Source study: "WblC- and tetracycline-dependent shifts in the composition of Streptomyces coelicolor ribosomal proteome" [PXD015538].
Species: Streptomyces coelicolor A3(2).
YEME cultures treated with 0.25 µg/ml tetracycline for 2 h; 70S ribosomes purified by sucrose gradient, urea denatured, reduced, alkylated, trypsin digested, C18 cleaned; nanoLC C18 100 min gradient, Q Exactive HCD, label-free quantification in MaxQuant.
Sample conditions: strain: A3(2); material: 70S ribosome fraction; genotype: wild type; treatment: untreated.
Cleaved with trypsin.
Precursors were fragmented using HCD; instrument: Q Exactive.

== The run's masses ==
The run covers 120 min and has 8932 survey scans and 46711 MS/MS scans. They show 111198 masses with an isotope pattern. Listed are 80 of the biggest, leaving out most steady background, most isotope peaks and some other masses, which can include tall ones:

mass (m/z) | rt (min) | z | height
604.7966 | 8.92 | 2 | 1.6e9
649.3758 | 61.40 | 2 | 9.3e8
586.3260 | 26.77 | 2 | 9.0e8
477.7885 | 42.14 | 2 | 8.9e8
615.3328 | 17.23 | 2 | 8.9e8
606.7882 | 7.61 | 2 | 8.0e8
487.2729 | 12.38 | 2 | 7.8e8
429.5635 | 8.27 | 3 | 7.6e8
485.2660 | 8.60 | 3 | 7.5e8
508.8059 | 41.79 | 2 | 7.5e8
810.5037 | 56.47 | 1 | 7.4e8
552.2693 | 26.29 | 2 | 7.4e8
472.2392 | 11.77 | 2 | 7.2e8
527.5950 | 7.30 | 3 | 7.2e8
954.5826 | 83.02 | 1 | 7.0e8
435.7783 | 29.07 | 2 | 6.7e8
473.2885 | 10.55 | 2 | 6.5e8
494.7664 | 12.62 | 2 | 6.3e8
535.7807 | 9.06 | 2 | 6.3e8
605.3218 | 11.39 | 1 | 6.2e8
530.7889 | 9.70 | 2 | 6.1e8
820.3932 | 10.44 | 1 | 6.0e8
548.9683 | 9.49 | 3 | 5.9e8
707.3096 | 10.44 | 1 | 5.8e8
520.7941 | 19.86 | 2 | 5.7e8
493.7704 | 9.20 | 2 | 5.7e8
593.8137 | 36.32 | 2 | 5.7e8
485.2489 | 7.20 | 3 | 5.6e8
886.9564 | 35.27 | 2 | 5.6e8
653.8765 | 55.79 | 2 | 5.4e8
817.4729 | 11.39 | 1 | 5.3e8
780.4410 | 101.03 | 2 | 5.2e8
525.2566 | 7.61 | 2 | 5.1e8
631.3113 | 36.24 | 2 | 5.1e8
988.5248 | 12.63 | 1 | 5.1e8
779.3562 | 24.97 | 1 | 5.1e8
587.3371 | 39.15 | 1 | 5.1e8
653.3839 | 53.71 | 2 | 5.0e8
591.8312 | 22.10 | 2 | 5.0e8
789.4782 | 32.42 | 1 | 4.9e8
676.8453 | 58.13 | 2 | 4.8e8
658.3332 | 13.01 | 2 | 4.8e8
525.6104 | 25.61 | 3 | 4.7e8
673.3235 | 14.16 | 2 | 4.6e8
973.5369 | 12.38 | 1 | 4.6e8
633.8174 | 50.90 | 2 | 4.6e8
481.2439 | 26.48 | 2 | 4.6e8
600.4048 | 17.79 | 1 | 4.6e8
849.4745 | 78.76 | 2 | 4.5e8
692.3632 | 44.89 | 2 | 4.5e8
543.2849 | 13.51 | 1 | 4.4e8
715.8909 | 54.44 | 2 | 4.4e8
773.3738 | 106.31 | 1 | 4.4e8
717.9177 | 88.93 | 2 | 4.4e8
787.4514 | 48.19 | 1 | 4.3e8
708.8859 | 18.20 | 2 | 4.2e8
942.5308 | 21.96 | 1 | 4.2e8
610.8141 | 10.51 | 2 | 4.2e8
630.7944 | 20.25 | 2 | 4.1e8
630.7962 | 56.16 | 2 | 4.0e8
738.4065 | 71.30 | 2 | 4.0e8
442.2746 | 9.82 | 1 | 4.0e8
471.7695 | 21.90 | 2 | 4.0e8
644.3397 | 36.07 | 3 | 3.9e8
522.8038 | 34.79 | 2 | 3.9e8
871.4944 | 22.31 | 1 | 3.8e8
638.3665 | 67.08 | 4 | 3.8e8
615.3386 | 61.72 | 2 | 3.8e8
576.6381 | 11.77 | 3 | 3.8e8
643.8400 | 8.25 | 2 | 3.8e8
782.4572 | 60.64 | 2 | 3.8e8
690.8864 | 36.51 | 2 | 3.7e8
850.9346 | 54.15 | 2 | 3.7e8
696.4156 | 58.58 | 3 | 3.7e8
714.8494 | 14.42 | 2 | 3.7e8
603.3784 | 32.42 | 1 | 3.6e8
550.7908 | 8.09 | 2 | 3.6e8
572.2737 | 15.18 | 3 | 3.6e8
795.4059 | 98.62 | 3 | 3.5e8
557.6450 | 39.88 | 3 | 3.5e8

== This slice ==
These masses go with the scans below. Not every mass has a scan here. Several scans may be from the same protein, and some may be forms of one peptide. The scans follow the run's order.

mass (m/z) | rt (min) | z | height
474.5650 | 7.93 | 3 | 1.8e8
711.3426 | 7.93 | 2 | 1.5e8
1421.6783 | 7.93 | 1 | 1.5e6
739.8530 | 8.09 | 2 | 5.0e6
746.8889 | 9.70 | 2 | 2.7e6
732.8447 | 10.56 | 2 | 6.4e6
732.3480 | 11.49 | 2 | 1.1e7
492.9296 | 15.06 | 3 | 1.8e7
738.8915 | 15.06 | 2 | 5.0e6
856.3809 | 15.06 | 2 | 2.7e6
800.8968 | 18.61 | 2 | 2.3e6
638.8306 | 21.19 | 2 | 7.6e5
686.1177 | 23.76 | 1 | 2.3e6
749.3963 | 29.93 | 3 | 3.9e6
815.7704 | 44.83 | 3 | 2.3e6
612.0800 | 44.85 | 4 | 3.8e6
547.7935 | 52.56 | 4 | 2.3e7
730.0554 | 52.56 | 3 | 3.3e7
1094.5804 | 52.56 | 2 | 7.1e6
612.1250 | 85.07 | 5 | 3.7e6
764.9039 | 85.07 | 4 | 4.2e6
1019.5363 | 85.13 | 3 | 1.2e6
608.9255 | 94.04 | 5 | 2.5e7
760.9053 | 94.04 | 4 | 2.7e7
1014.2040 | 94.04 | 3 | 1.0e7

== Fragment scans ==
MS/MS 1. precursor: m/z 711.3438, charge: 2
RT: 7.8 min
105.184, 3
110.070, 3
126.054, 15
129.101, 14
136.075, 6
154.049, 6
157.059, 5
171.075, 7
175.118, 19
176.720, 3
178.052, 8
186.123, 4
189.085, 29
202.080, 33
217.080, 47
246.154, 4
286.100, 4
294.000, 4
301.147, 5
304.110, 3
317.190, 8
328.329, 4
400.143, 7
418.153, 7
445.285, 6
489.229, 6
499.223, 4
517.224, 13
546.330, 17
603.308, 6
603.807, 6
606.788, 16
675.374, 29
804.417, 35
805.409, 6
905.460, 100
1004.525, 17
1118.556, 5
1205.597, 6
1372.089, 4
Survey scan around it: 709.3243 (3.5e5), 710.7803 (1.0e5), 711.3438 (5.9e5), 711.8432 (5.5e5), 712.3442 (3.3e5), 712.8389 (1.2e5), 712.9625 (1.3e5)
Ranked matches:
#1 SESNVTEETKAAR, 0.99
Peak assignments:
y1+	175.118
y2+	246.154
y3+	317.190
y4+	445.285
y5+	546.330
y6+	675.374
y7+	804.417
y8+	905.460
y9+	1004.525
y10+	1118.556
y11+	1205.597
y11++	603.308
b2+	217.080
b3+	304.110
b4+	418.153
b5+	517.224
b3-H2O+	286.100
b4-H2O+	400.143
a2+	189.085
a5+	489.229
int SN	202.080
int SNV	301.147
y11++ isotope	603.807

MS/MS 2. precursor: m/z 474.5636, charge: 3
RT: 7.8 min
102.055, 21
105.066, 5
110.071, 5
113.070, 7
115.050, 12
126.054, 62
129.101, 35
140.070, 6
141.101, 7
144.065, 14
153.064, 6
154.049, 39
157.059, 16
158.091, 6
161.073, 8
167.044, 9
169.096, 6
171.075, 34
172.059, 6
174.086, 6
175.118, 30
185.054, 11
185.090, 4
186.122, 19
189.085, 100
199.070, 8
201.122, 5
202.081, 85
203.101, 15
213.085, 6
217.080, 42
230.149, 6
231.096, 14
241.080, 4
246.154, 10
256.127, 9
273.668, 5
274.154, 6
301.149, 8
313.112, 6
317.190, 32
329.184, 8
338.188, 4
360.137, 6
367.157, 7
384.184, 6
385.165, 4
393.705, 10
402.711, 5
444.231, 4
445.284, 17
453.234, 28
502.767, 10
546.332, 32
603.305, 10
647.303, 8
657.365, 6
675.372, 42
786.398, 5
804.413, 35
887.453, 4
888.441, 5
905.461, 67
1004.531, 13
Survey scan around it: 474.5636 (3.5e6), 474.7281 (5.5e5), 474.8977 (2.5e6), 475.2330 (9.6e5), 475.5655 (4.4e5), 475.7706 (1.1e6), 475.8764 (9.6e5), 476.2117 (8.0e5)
The same neutral mass as scan 1, at another charge and at about the same time. Shared peaks include that scan's y3+, y4+, y5+, y6+, y7+, y8+, y9+ and y11++.
Ranked matches:
#1 SESNVTEETKAAR, 0.99
Peak assignments:
y1+	175.118
y2+	246.154
y3+	317.190
y4+	445.284
y5+	546.332
y5++	273.668
y6+	675.372
y6++	338.188
y7+	804.413
y7++	402.711
y8+	905.461
y8++	453.234
y9+	1004.531
y9++	502.767
y11++	603.305
b2+	217.080
y1-NH3+	158.091
y6-H2O+	657.365
y6-H2O++	329.184
y7-H2O+	786.398
y7-H2O++	393.705
y8-H2O+	887.453
y8-NH3+	888.441
y8-H2O++	444.231
b2-H2O+	199.070
a2+	189.085
int SN-CO	174.086
int VT	201.122
int SN	202.081
int TE-CO	203.101
int TE-H2O	213.085
int TK	230.149
int TE	231.096
int SNV	301.149
int TEE	360.137
immonium E	102.055

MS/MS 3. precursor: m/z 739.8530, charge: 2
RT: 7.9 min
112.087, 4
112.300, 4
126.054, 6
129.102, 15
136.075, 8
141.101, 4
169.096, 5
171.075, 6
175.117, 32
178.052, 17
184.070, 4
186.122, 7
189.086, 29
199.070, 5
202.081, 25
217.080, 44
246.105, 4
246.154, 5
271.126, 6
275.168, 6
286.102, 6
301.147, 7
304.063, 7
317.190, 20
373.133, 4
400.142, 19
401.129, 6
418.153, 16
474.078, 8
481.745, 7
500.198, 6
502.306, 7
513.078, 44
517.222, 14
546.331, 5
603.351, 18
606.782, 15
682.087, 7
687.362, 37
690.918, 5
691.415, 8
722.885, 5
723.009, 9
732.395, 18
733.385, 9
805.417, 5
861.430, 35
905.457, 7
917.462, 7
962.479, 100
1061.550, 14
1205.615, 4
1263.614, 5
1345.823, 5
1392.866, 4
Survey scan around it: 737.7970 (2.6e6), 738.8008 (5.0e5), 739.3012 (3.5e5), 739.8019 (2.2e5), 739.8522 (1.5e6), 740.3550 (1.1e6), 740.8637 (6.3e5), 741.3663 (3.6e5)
Against scan 1, the neutral mass is about 57.02 Da heavier. Shared peaks include scan 1's b2+, b4+, b5+, y1+, y2+ and y3+. Moved by the same mass: that scan's y4+ to 502.306, y5+ to 603.351, y6+ to 732.395, y7+ to 861.430, y8+ to 962.479.
Ranked matches:
#1 SESNVTEETK(+57.02)AAR, 0.75
Peak assignments:
y1+	175.117
y2+	246.154
y3+	317.190
y4+	502.306
y5+	603.351
y6+	732.395
y7+	861.430
y8+	962.479
y8++	481.745
y9+	1061.550
b2+	217.080
b4+	418.153
b5+	517.222
b2-H2O+	199.070
b3-H2O+	286.102
b4-H2O+	400.142
b4-NH3+	401.129
b5-NH3+	500.198
a2+	189.086
int SN-H2O	184.070
int SN	202.081
int SNV	301.147
immonium R-NH3	112.087

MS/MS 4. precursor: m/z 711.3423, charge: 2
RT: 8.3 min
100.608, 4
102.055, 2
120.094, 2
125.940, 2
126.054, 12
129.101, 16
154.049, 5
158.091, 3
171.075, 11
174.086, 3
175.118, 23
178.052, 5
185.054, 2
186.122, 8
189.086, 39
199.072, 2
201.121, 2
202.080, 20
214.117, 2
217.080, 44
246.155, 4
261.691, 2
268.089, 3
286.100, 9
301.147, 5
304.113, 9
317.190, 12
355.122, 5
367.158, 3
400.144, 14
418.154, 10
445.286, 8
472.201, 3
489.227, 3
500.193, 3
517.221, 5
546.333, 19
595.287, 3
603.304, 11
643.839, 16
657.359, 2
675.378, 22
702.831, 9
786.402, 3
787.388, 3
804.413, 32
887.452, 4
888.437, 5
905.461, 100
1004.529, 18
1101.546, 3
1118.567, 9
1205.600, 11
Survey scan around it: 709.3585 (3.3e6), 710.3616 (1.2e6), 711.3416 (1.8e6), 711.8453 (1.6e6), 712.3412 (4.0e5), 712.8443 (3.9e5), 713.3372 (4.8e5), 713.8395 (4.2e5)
The same neutral mass as scan 2, at another charge. Recurring here: scan 2's y3+, y4+, y5+, y6+, y7+, y8+, y9+ and y11++.
Ranked matches:
#1 SESNVTEETKAAR, 0.99
Peak assignments:
y1+	175.118
y2+	246.155
y3+	317.190
y4+	445.286
y5+	546.333
y6+	675.378
y7+	804.413
y8+	905.461
y9+	1004.529
y10+	1118.567
y11+	1205.600
y11++	603.304
b2+	217.080
b3+	304.113
b4+	418.154
b5+	517.221
y1-NH3+	158.091
y6-H2O+	657.359
y7-H2O+	786.402
y7-NH3+	787.388
y8-H2O+	887.452
y8-NH3+	888.437
y10-NH3+	1101.546
b2-H2O+	199.072
b3-H2O+	286.100
b4-H2O+	400.144
b5-NH3+	500.193
a2+	189.086
a5+	489.227
p-NH3++	702.831
int SN-CO	174.086
int NV-CO	186.122
int VT	201.121
int SN	202.080
int NV	214.117
int SNV	301.147
immonium E	102.055

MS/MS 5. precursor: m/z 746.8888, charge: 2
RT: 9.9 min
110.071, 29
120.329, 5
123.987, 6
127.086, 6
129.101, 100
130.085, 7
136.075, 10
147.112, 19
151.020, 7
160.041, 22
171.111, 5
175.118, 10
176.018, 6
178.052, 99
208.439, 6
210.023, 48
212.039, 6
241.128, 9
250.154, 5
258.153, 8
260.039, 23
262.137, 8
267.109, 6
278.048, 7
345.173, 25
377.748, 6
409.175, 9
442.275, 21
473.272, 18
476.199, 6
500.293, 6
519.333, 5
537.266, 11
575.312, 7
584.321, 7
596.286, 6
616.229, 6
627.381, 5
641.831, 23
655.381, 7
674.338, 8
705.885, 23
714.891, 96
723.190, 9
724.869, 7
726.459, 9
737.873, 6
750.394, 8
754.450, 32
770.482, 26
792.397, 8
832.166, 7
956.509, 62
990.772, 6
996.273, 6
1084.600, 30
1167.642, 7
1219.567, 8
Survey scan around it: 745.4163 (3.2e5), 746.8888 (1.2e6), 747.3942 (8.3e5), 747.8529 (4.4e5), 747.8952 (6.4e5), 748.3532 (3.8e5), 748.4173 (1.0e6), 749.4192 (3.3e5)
Ranked matches:
#1 TRQGLVVSDKM(+15.99)DK, 0.99
Peak assignments:
y1+	147.112
y2+	262.137
y3+	409.175
y4+	537.266
b2+	258.153
b6+	655.381
b7+	754.450
b9+	956.509
b10+	1084.600
y1-H2O+	129.101
y1-NH3+	130.085
y3-CH4SO+	345.173
b2-NH3+	241.128
b11-CH4SO+	1167.642
a7+	726.459
p-CH4SO++	714.891
p-H2O++	737.873

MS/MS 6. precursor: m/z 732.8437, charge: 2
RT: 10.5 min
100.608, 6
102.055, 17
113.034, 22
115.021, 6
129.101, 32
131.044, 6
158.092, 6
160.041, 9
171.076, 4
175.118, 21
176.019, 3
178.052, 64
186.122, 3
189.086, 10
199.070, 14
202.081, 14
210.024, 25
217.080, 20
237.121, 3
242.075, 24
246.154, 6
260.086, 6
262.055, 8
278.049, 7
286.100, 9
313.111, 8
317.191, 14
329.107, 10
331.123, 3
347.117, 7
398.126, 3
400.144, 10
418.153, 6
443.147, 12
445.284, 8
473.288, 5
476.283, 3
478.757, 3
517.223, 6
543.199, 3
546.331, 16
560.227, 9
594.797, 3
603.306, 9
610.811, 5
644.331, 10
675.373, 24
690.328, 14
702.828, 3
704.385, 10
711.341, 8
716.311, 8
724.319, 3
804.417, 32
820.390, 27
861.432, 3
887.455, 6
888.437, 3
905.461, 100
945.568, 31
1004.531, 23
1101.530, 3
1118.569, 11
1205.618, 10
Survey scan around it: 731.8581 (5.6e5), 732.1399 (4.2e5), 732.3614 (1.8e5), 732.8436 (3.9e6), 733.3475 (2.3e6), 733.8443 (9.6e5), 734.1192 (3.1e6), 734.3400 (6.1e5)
Compared with scan 1, the neutral mass is about 43.00 Da heavier. Recurring here: that scan's y4+, y5+, y6+, y7+, y8+, y9+, y10+ and y11++. Moved by the same mass: that scan's b2+ to 260.086, b3+ to 347.117, b5+ to 560.227.
Ranked matches:
#1 (+43.01)-SESNVTEETKAAR, 0.90
Peak assignments:
y1+	175.118
y2+	246.154
y3+	317.191
y4+	445.284
y5+	546.331
y6+	675.373
y7+	804.417
y8+	905.461
y9+	1004.531
y10+	1118.569
y11++	603.306
b1+	131.044
b2+	260.086
b3+	347.117
b5+	560.227
y1-NH3+	158.092
y8-H2O+	887.455
y8-NH3+	888.437
y11-NH3++	594.797
b2-H2O+	242.075
b3-H2O+	329.107
b4-H2O+	443.147
b5-NH3+	543.199
int ES-CO	189.086
int ES-H2O	199.070
int SN	202.081
int ES	217.080
int ESN-H2O	313.111
int ESN	331.123
immonium E	102.055

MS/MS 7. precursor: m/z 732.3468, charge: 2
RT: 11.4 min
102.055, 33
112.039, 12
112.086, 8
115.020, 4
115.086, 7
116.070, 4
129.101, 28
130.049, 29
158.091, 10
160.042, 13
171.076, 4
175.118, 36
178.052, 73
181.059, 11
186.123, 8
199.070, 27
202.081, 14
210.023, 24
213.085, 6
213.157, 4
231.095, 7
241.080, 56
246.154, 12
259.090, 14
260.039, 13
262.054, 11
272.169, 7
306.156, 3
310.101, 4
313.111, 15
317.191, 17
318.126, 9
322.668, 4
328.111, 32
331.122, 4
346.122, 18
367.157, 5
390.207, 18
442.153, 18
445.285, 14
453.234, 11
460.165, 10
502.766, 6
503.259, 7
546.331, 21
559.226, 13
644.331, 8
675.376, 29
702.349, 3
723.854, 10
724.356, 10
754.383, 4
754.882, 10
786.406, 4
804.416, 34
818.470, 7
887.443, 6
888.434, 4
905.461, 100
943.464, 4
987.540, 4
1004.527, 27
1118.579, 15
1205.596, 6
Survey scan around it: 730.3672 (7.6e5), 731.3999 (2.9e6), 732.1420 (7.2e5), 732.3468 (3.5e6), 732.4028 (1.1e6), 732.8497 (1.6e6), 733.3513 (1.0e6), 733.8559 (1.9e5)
Compared with scan 1, this peptide measures about 42.01 Da heavier. Recurring here: that scan's y4+, y5+, y6+, y7+, y8+, y9+, y10+ and y11+. Moved by the same mass: that scan's b2+ to 259.090, b3+ to 346.122, b4+ to 460.165, b5+ to 559.226.
Ranked matches:
#1 (+42.01)-SESNVTEETKAAR, 0.99
Peak assignments:
y1+	175.118
y2+	246.154
y3+	317.191
y4+	445.285
y5+	546.331
y6+	675.376
y7+	804.416
y8+	905.461
y8++	453.234
y9+	1004.527
y9++	502.766
y10+	1118.579
y11+	1205.596
b1+	130.049
b2+	259.090
b3+	346.122
b4+	460.165
b5+	559.226
y1-NH3+	158.091
y7-H2O+	786.406
y8-H2O+	887.443
y8-NH3+	888.434
b2-H2O+	241.080
b3-H2O+	328.111
b4-H2O+	442.153
a1+	102.055
a2+	231.095
a3+	318.126
int SN	202.081
int ESN-H2O	313.111
int ESN	331.122
immonium R-NH3	112.086

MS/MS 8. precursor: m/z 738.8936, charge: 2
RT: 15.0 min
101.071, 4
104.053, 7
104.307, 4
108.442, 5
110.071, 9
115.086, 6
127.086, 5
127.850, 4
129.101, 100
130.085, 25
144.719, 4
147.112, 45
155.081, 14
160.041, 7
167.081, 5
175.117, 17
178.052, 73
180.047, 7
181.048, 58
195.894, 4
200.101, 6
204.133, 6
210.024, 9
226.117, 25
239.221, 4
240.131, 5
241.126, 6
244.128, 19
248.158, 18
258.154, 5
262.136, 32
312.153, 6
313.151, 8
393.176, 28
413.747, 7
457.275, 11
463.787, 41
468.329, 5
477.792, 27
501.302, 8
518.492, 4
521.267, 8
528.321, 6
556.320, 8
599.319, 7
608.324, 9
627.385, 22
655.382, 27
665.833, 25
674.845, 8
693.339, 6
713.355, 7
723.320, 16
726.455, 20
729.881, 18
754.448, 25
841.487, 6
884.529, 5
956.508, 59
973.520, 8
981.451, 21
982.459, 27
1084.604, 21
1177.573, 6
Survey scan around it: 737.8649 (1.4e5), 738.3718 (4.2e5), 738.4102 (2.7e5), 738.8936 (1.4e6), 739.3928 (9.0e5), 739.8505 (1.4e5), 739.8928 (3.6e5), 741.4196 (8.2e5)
Against scan 5, this peptide measures about 15.99 Da lighter. Shared peaks include scan 5's b2+, b6+, b7+, b9+, b10+, y1+ and y2+. Shifted by that mass: that scan's y3+ to 393.176, y4+ to 521.267.
Ranked matches:
#1 TRQGLVVSDKMDK, 0.99
Peak assignments:
y1+	147.112
y2+	262.136
y3+	393.176
y4+	521.267
y6+	723.320
b2+	258.154
b5+	556.320
b6+	655.382
b7+	754.448
b8+	841.487
b9+	956.508
b10+	1084.604
b11++	608.324
b12++	665.833
y1-H2O+	129.101
y1-NH3+	130.085
y2-H2O+	244.128
b2-NH3+	241.126
b11-H2O++	599.319
a5+	528.321
a6+	627.385
a7+	726.455
p-H2O++	729.881
immonium Q	101.071
immonium M	104.053

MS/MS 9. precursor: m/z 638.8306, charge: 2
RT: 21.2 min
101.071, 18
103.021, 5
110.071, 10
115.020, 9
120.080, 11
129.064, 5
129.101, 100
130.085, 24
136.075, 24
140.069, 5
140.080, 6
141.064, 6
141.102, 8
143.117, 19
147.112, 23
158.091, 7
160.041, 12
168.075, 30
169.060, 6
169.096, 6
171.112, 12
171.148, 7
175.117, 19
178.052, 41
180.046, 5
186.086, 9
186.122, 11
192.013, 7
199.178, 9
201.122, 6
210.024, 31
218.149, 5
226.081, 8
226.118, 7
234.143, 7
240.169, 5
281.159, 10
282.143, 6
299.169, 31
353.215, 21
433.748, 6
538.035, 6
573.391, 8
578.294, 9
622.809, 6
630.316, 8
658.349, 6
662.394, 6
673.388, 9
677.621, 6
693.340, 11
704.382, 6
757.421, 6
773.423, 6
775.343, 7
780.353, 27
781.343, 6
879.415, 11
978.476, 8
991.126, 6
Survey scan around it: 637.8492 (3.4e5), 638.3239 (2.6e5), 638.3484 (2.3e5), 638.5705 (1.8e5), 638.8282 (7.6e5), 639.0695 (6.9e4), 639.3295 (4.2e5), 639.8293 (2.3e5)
Ranked matches:
#1 QGLVVSDK(+57.02)MDK, 0.40
#2 QGLVVSDKM(+57.02)DK, 0.25
#3 QGLVVSDKMD(+57.02)K, 0.10
Peak assignments (first sequence):
y1+	147.112
y4+	578.294
y6+	780.353
y7+	879.415
y8+	978.476
b2+	186.086
b3+	299.169
y1-H2O+	129.101
y1-NH3+	130.085
b2-H2O+	168.075
b2-NH3+	169.060
b3-H2O+	281.159
b3-NH3+	282.143
a1+	101.071
a2+	158.091
p-NH3++	630.316

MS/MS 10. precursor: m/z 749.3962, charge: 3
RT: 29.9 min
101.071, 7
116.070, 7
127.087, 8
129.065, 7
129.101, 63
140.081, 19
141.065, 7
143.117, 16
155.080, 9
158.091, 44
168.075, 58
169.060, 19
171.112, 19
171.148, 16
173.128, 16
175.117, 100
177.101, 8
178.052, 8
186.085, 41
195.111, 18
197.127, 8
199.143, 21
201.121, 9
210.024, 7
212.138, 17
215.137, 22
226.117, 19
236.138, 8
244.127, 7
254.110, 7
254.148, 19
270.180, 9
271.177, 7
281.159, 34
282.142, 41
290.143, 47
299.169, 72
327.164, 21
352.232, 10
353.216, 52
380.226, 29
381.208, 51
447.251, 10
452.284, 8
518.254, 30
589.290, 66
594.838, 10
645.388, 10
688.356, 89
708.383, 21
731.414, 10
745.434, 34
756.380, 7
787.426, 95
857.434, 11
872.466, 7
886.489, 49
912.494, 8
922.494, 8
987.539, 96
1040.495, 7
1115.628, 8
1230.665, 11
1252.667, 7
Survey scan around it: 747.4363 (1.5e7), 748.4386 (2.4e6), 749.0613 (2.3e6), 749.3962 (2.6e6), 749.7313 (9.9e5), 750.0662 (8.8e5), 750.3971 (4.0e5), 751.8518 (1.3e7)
Ranked matches:
#1 QGLVVSDK(+42.01)M(+15.99)DKTVVVAVEDR, 0.55
#2 QGLVVSDKM(+15.99)DK(+42.01)TVVVAVEDR, 0.35
Peak assignments (first sequence):
y1+	175.117
y2+	290.143
y4+	518.254
y5+	589.290
y6+	688.356
y7+	787.426
y8+	886.489
y9+	987.539
y10+	1115.628
y11+	1230.665
b2+	186.085
b3+	299.169
b2-H2O+	168.075
b2-NH3+	169.060
b3-H2O+	281.159
b3-NH3+	282.142
b4-H2O+	380.226
b4-NH3+	381.208
a1+	101.071
a2+	158.091
a3+	271.177
int GL	171.112
int VV-CO	171.148
int TV-CO	173.128
int VV	199.143
int TV	201.121
int DK	244.127
int GLV	270.180
immonium K(ac)	143.117

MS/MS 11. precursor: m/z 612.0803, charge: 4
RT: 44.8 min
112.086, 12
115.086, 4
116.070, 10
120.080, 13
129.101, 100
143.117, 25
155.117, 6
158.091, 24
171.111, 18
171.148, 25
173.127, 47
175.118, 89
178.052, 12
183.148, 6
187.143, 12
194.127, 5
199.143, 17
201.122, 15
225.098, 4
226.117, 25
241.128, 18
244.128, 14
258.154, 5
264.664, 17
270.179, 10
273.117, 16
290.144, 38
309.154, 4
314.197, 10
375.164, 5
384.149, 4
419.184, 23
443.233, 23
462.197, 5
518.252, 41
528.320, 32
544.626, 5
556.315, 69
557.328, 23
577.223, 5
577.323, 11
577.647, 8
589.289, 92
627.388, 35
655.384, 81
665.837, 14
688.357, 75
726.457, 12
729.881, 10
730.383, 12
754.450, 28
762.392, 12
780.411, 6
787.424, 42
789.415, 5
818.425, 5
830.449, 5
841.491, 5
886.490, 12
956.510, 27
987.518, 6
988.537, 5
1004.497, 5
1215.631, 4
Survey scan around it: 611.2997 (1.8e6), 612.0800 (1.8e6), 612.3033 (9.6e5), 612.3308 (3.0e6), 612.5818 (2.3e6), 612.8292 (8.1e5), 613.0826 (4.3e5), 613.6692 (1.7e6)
Against scan 8, this peptide measures about 968.52 Da heavier. Recurring here: scan 8's b2+, b5+, b6+, b7+, b9+ and b12++.
Ranked matches:
#1 TRQGLVVSDKMDKTVVVAVEDR, 0.99
Peak assignments:
y1+	175.118
y2+	290.144
y3+	419.184
y4+	518.252
y5+	589.289
y6+	688.357
y7+	787.424
y8+	886.490
b2+	258.154
b4+	443.233
b5+	556.315
b6+	655.384
b7+	754.450
b9+	956.510
b11+	1215.631
b12++	665.837
b13++	729.881
b14++	780.411
y1-NH3+	158.091
y2-NH3+	273.117
b2-NH3+	241.128
a5+	528.320
a6+	627.388
a7+	726.457
int GL-CO	143.117
int GL	171.111
int VV-CO	171.148
int TV-CO	173.127
int VV	199.143
int TV	201.122
int DK	244.128
int GLV	270.179
int DKM	375.164
int SDKM	462.197
immonium R-NH3	112.086
b13++ isotope	730.383

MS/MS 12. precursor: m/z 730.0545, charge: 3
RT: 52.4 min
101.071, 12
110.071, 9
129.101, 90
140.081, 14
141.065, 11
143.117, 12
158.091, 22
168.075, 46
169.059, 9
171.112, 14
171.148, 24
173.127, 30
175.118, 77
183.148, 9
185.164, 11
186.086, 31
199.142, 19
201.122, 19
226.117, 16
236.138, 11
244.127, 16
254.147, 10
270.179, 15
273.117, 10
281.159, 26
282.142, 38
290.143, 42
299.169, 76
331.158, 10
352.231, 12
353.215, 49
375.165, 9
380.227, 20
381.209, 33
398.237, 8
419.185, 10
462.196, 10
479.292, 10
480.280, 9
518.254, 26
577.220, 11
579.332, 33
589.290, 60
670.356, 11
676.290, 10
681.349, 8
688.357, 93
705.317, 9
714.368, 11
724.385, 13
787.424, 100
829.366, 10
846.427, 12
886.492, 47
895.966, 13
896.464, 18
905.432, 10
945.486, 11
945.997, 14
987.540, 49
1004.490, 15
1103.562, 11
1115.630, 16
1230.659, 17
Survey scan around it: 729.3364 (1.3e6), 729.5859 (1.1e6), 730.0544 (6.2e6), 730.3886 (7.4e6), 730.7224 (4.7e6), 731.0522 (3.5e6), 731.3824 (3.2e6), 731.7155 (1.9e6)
Relative to scan 11, the neutral mass is about 257.15 Da lighter. Shared peaks include scan 11's y1+, y2+, y3+, y4+, y5+, y6+, y7+ and y8+. Moved by the same mass: that scan's b4+ to 186.086 (b2+ here), b5+ to 299.169 (b3+ here), b6+ to 398.237 (b4+ here).
Ranked matches:
#1 QGLVVSDKMDKTVVVAVEDR, 0.99
Peak assignments:
y1+	175.118
y2+	290.143
y3+	419.185
y4+	518.254
y5+	589.290
y6+	688.357
y7+	787.424
y8+	886.492
y9+	987.540
y10+	1115.630
y11+	1230.659
y12++	681.349
y15++	846.427
y16++	895.966
b2+	186.086
b3+	299.169
b4+	398.237
y2-NH3+	273.117
b2-H2O+	168.075
b2-NH3+	169.059
b3-H2O+	281.159
b3-NH3+	282.142
b4-H2O+	380.227
b4-NH3+	381.209
b5-H2O+	479.292
b5-NH3+	480.280
a1+	101.071
a2+	158.091
p-NH3+++	724.385
int GL-CO	143.117
int GL	171.112
int VV-CO	171.148
int TV-CO	173.127
int VV	199.142
int TV	201.122
int DK	244.127
int GLV	270.179
int SDK	331.158
int DKM	375.165
int SDKM	462.196
y16++ isotope	896.464

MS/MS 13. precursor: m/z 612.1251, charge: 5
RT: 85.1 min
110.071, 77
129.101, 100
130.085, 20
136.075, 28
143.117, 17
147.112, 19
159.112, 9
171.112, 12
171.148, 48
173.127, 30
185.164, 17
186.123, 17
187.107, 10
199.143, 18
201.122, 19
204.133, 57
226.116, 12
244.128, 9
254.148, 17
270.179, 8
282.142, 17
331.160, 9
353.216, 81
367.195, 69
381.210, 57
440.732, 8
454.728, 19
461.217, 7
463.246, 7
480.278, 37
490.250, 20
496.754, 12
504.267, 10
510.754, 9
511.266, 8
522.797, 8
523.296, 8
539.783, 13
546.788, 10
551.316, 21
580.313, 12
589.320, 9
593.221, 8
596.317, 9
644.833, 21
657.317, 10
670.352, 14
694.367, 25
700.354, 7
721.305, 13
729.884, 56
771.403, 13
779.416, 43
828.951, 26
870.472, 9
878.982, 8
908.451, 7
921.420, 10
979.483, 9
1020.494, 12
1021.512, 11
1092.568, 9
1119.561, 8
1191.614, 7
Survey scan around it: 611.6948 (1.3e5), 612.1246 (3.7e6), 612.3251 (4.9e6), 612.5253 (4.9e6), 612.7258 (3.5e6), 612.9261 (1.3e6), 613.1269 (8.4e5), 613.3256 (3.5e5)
Ranked matches:
#1 (-17.03)-QGLVVSDKM(+15.99)DKTVVVAVEDRVTHALYGK, 0.99
Peak assignments:
y1+	147.112
y2+	204.133
y3+	367.195
y5+	551.316
y9++	522.797
y10++	580.313
y11++	644.833
y12++	694.367
y12+++	463.246
y13++	729.884
y14++	779.416
y15++	828.951
b3+	282.142
b4+	381.210
b5+	480.278
y1-H2O+	129.101
y1-NH3+	130.085
y2-H2O+	186.123
y2-NH3+	187.107
y7-H2O+	771.403
y8-H2O+	870.472
a3+	254.148
a4+	353.216
int GL-CO	143.117
int GL	171.112
int VV-CO	171.148
int TV-CO	173.127
int VV	199.143
int TV	201.122
int DK	244.128
int GLV	270.179
int SDK	331.160
immonium H	110.071
immonium Y	136.075
y9++ isotope	523.296

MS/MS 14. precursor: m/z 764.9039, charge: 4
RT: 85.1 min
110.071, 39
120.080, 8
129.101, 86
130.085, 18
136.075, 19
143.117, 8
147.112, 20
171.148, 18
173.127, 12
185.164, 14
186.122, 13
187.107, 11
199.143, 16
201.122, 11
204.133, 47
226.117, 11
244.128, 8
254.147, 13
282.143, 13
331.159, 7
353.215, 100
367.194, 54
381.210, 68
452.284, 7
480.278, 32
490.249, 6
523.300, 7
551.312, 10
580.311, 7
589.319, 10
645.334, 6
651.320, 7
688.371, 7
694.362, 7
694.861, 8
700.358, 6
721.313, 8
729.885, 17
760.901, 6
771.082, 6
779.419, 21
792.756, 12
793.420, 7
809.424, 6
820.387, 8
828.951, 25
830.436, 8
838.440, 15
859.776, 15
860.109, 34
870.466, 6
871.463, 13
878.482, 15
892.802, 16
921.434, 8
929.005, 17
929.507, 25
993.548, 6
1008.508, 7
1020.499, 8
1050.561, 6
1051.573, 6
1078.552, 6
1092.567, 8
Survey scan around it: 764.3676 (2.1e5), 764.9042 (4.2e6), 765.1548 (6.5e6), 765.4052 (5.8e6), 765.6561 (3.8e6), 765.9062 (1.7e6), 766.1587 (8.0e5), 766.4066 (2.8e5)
The same neutral mass as scan 13, at another charge and at about the same time. The peaks in common include that scan's y2+, y3+, y5+, y10++, y12++, y13++, y14++ and y15++.
Ranked matches:
#1 (-17.03)-QGLVVSDKM(+15.99)DKTVVVAVEDRVTHALYGK, 0.99
Peak assignments:
y1+	147.112
y2+	204.133
y3+	367.194
y5+	551.312
y6+	688.371
y10++	580.311
y12++	694.362
y13++	729.885
y14++	779.419
y15++	828.951
y16++	878.482
y17++	929.005
y19++	1050.561
y24+++	892.802
b3+	282.143
b4+	381.210
b5+	480.278
b12++	651.320
b24+++	859.776
y1-H2O+	129.101
y1-NH3+	130.085
y2-H2O+	186.122
y2-NH3+	187.107
y8-NH3+	871.463
a3+	254.147
a4+	353.215
a5+	452.284
int VV-CO	171.148
int TV-CO	173.127
int VV	199.143
int TV	201.122
int DK	244.128
int SDK	331.159
immonium H	110.071
immonium Y	136.075
y12++ isotope	694.861
b24+++ isotope	860.109
y17++ isotope	929.507

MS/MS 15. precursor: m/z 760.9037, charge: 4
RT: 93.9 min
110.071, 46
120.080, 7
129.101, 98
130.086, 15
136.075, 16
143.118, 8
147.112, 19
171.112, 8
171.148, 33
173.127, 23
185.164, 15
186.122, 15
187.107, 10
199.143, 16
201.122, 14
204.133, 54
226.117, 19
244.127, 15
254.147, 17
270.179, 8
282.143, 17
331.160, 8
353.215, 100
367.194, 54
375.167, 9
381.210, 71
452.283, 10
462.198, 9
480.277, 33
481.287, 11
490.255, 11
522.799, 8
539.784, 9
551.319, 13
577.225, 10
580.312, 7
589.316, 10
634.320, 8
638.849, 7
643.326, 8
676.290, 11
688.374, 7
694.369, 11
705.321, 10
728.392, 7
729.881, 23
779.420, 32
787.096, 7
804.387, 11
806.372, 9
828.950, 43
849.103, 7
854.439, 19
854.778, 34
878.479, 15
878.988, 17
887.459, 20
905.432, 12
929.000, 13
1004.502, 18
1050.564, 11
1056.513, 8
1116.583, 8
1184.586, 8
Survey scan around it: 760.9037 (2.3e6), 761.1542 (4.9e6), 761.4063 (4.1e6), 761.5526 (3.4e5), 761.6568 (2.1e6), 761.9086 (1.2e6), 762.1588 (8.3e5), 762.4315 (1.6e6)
Against scan 14, the neutral mass is about 16.00 Da lighter. The peaks in common include scan 14's y10++, y12++, y13++, y14++, y15++, y16++, y17++ and y19++. Moved by the same mass, divided by the ion's charge: that scan's b12++ to 643.326, b24+++ to 854.439, y24+++ to 887.459.
Ranked matches:
#1 (-17.03)-QGLVVSDKMDKTVVVAVEDRVTHALYGK, 0.99
Peak assignments:
y1+	147.112
y2+	204.133
y3+	367.194
y5+	551.319
y6+	688.374
y9++	522.799
y10++	580.312
y12++	694.369
y13++	729.881
y14++	779.420
y15++	828.950
y16++	878.479
y17++	929.000
y19++	1050.564
y21+++	787.096
y24+++	887.459
b3+	282.143
b4+	381.210
b5+	480.277
b10+	1056.513
b11+	1184.586
b12++	643.326
b24+++	854.439
y1-H2O+	129.101
y1-NH3+	130.086
y2-H2O+	186.122
y2-NH3+	187.107
b12-H2O++	634.320
a3+	254.147
a4+	353.215
a5+	452.283
int GL-CO	143.118
int GL	171.112
int VV-CO	171.148
int TV-CO	173.127
int VV	199.143
int TV	201.122
int DK	244.127
int GLV	270.179
int SDK	331.160
int DKM	375.167
int SDKM	462.198
immonium H	110.071
immonium Y	136.075
b24+++ isotope	854.778
y16++ isotope	878.988

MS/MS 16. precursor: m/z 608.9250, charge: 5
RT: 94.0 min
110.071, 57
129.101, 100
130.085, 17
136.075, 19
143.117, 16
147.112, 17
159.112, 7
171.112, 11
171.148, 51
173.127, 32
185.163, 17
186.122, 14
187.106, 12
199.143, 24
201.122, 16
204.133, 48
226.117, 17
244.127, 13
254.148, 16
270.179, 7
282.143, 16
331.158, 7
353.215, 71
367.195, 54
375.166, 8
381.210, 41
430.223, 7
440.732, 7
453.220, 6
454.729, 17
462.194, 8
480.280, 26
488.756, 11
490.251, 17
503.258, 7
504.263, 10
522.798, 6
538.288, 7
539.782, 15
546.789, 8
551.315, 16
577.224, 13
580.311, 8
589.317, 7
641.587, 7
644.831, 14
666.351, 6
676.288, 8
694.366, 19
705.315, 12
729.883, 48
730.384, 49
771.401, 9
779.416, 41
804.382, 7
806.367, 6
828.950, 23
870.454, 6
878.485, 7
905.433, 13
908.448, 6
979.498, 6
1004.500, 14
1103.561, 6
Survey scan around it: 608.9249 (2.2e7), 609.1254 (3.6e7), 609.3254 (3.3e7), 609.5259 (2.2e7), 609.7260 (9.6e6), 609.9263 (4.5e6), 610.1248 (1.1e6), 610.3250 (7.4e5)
The same neutral mass as scan 15, in a different charge state and at about the same time. Recurring here: scan 15's y5+, y9++, y10++, y12++, y13++, y14++, y15++ and y16++.
Ranked matches:
#1 (-17.03)-QGLVVSDKMDKTVVVAVEDRVTHALYGK, 0.99
Peak assignments:
y1+	147.112
y2+	204.133
y3+	367.195
y5+	551.315
y9++	522.798
y10++	580.311
y11++	644.831
y11+++	430.223
y12++	694.366
y13++	729.883
y14++	779.416
y15++	828.950
y16++	878.485
b3+	282.143
b4+	381.210
b5+	480.280
y1-H2O+	129.101
y1-NH3+	130.085
y2-H2O+	186.122
y2-NH3+	187.106
a3+	254.148
a4+	353.215
int GL-CO	143.117
int GL	171.112
int VV-CO	171.148
int TV-CO	173.127
int VV	199.143
int TV	201.122
int DK	244.127
int GLV	270.179
int SDK	331.158
int DKM	375.166
int KMDK	503.258
immonium H	110.071
immonium Y	136.075
y13++ isotope	730.384

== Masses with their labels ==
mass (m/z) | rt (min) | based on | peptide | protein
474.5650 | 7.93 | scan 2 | SESNVTEETKAAR | rpsQ
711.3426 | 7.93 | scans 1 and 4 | SESNVTEETKAAR | rpsQ
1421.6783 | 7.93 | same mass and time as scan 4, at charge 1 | SESNVTEETKAAR | rpsQ
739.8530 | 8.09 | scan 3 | SESNVTEETK(+57.02)AAR (uncertain) | rpsQ, if the peptide is right
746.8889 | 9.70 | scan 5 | TRQGLVVSDKM(+15.99)DK | rpsQ
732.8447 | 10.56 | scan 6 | (+43.01)-SESNVTEETKAAR | rpsQ
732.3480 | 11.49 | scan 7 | (+42.01)-SESNVTEETKAAR | rpsQ
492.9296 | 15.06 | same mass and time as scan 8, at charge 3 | TRQGLVVSDKMDK | rpsQ
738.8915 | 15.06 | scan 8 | TRQGLVVSDKMDK | rpsQ
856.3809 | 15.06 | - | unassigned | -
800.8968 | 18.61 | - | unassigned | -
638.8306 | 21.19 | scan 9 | QGLVVSDK(+57.02)MDK (only a guess) | rpsQ, if the peptide is right
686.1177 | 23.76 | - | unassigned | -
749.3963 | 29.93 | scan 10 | QGLVVSDK(+42.01)M(+15.99)DKTVVVAVEDR (site uncertain) | rpsQ
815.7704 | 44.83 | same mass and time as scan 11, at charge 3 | TRQGLVVSDKMDKTVVVAVEDR | rpsQ
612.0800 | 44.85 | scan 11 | TRQGLVVSDKMDKTVVVAVEDR | rpsQ
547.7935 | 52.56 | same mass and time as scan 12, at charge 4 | QGLVVSDKMDKTVVVAVEDR | rpsQ
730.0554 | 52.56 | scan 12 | QGLVVSDKMDKTVVVAVEDR | rpsQ
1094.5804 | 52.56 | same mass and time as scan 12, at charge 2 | QGLVVSDKMDKTVVVAVEDR | rpsQ
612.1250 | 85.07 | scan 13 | (-17.03)-QGLVVSDKM(+15.99)DKTVVVAVEDRVTHALYGK | rpsQ
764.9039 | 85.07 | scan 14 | (-17.03)-QGLVVSDKM(+15.99)DKTVVVAVEDRVTHALYGK | rpsQ
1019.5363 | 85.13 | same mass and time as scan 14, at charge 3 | (-17.03)-QGLVVSDKM(+15.99)DKTVVVAVEDRVTHALYGK | rpsQ
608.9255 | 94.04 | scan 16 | (-17.03)-QGLVVSDKMDKTVVVAVEDRVTHALYGK | rpsQ
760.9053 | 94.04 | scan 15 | (-17.03)-QGLVVSDKMDKTVVVAVEDRVTHALYGK | rpsQ
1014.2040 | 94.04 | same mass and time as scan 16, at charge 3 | (-17.03)-QGLVVSDKMDKTVVVAVEDRVTHALYGK | rpsQ

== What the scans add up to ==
- Scans 1, 2, 4, 5, 6, 7, 8, 10, 11, 12, 13, 14, 15 and 16: 5 peptides of Small ribosomal subunit protein uS17 (rpsQ, Q9L0D1). These scans cover residues 2-14 and 19-48 of its 95 residues. Scans 3 and 9 may belong here too.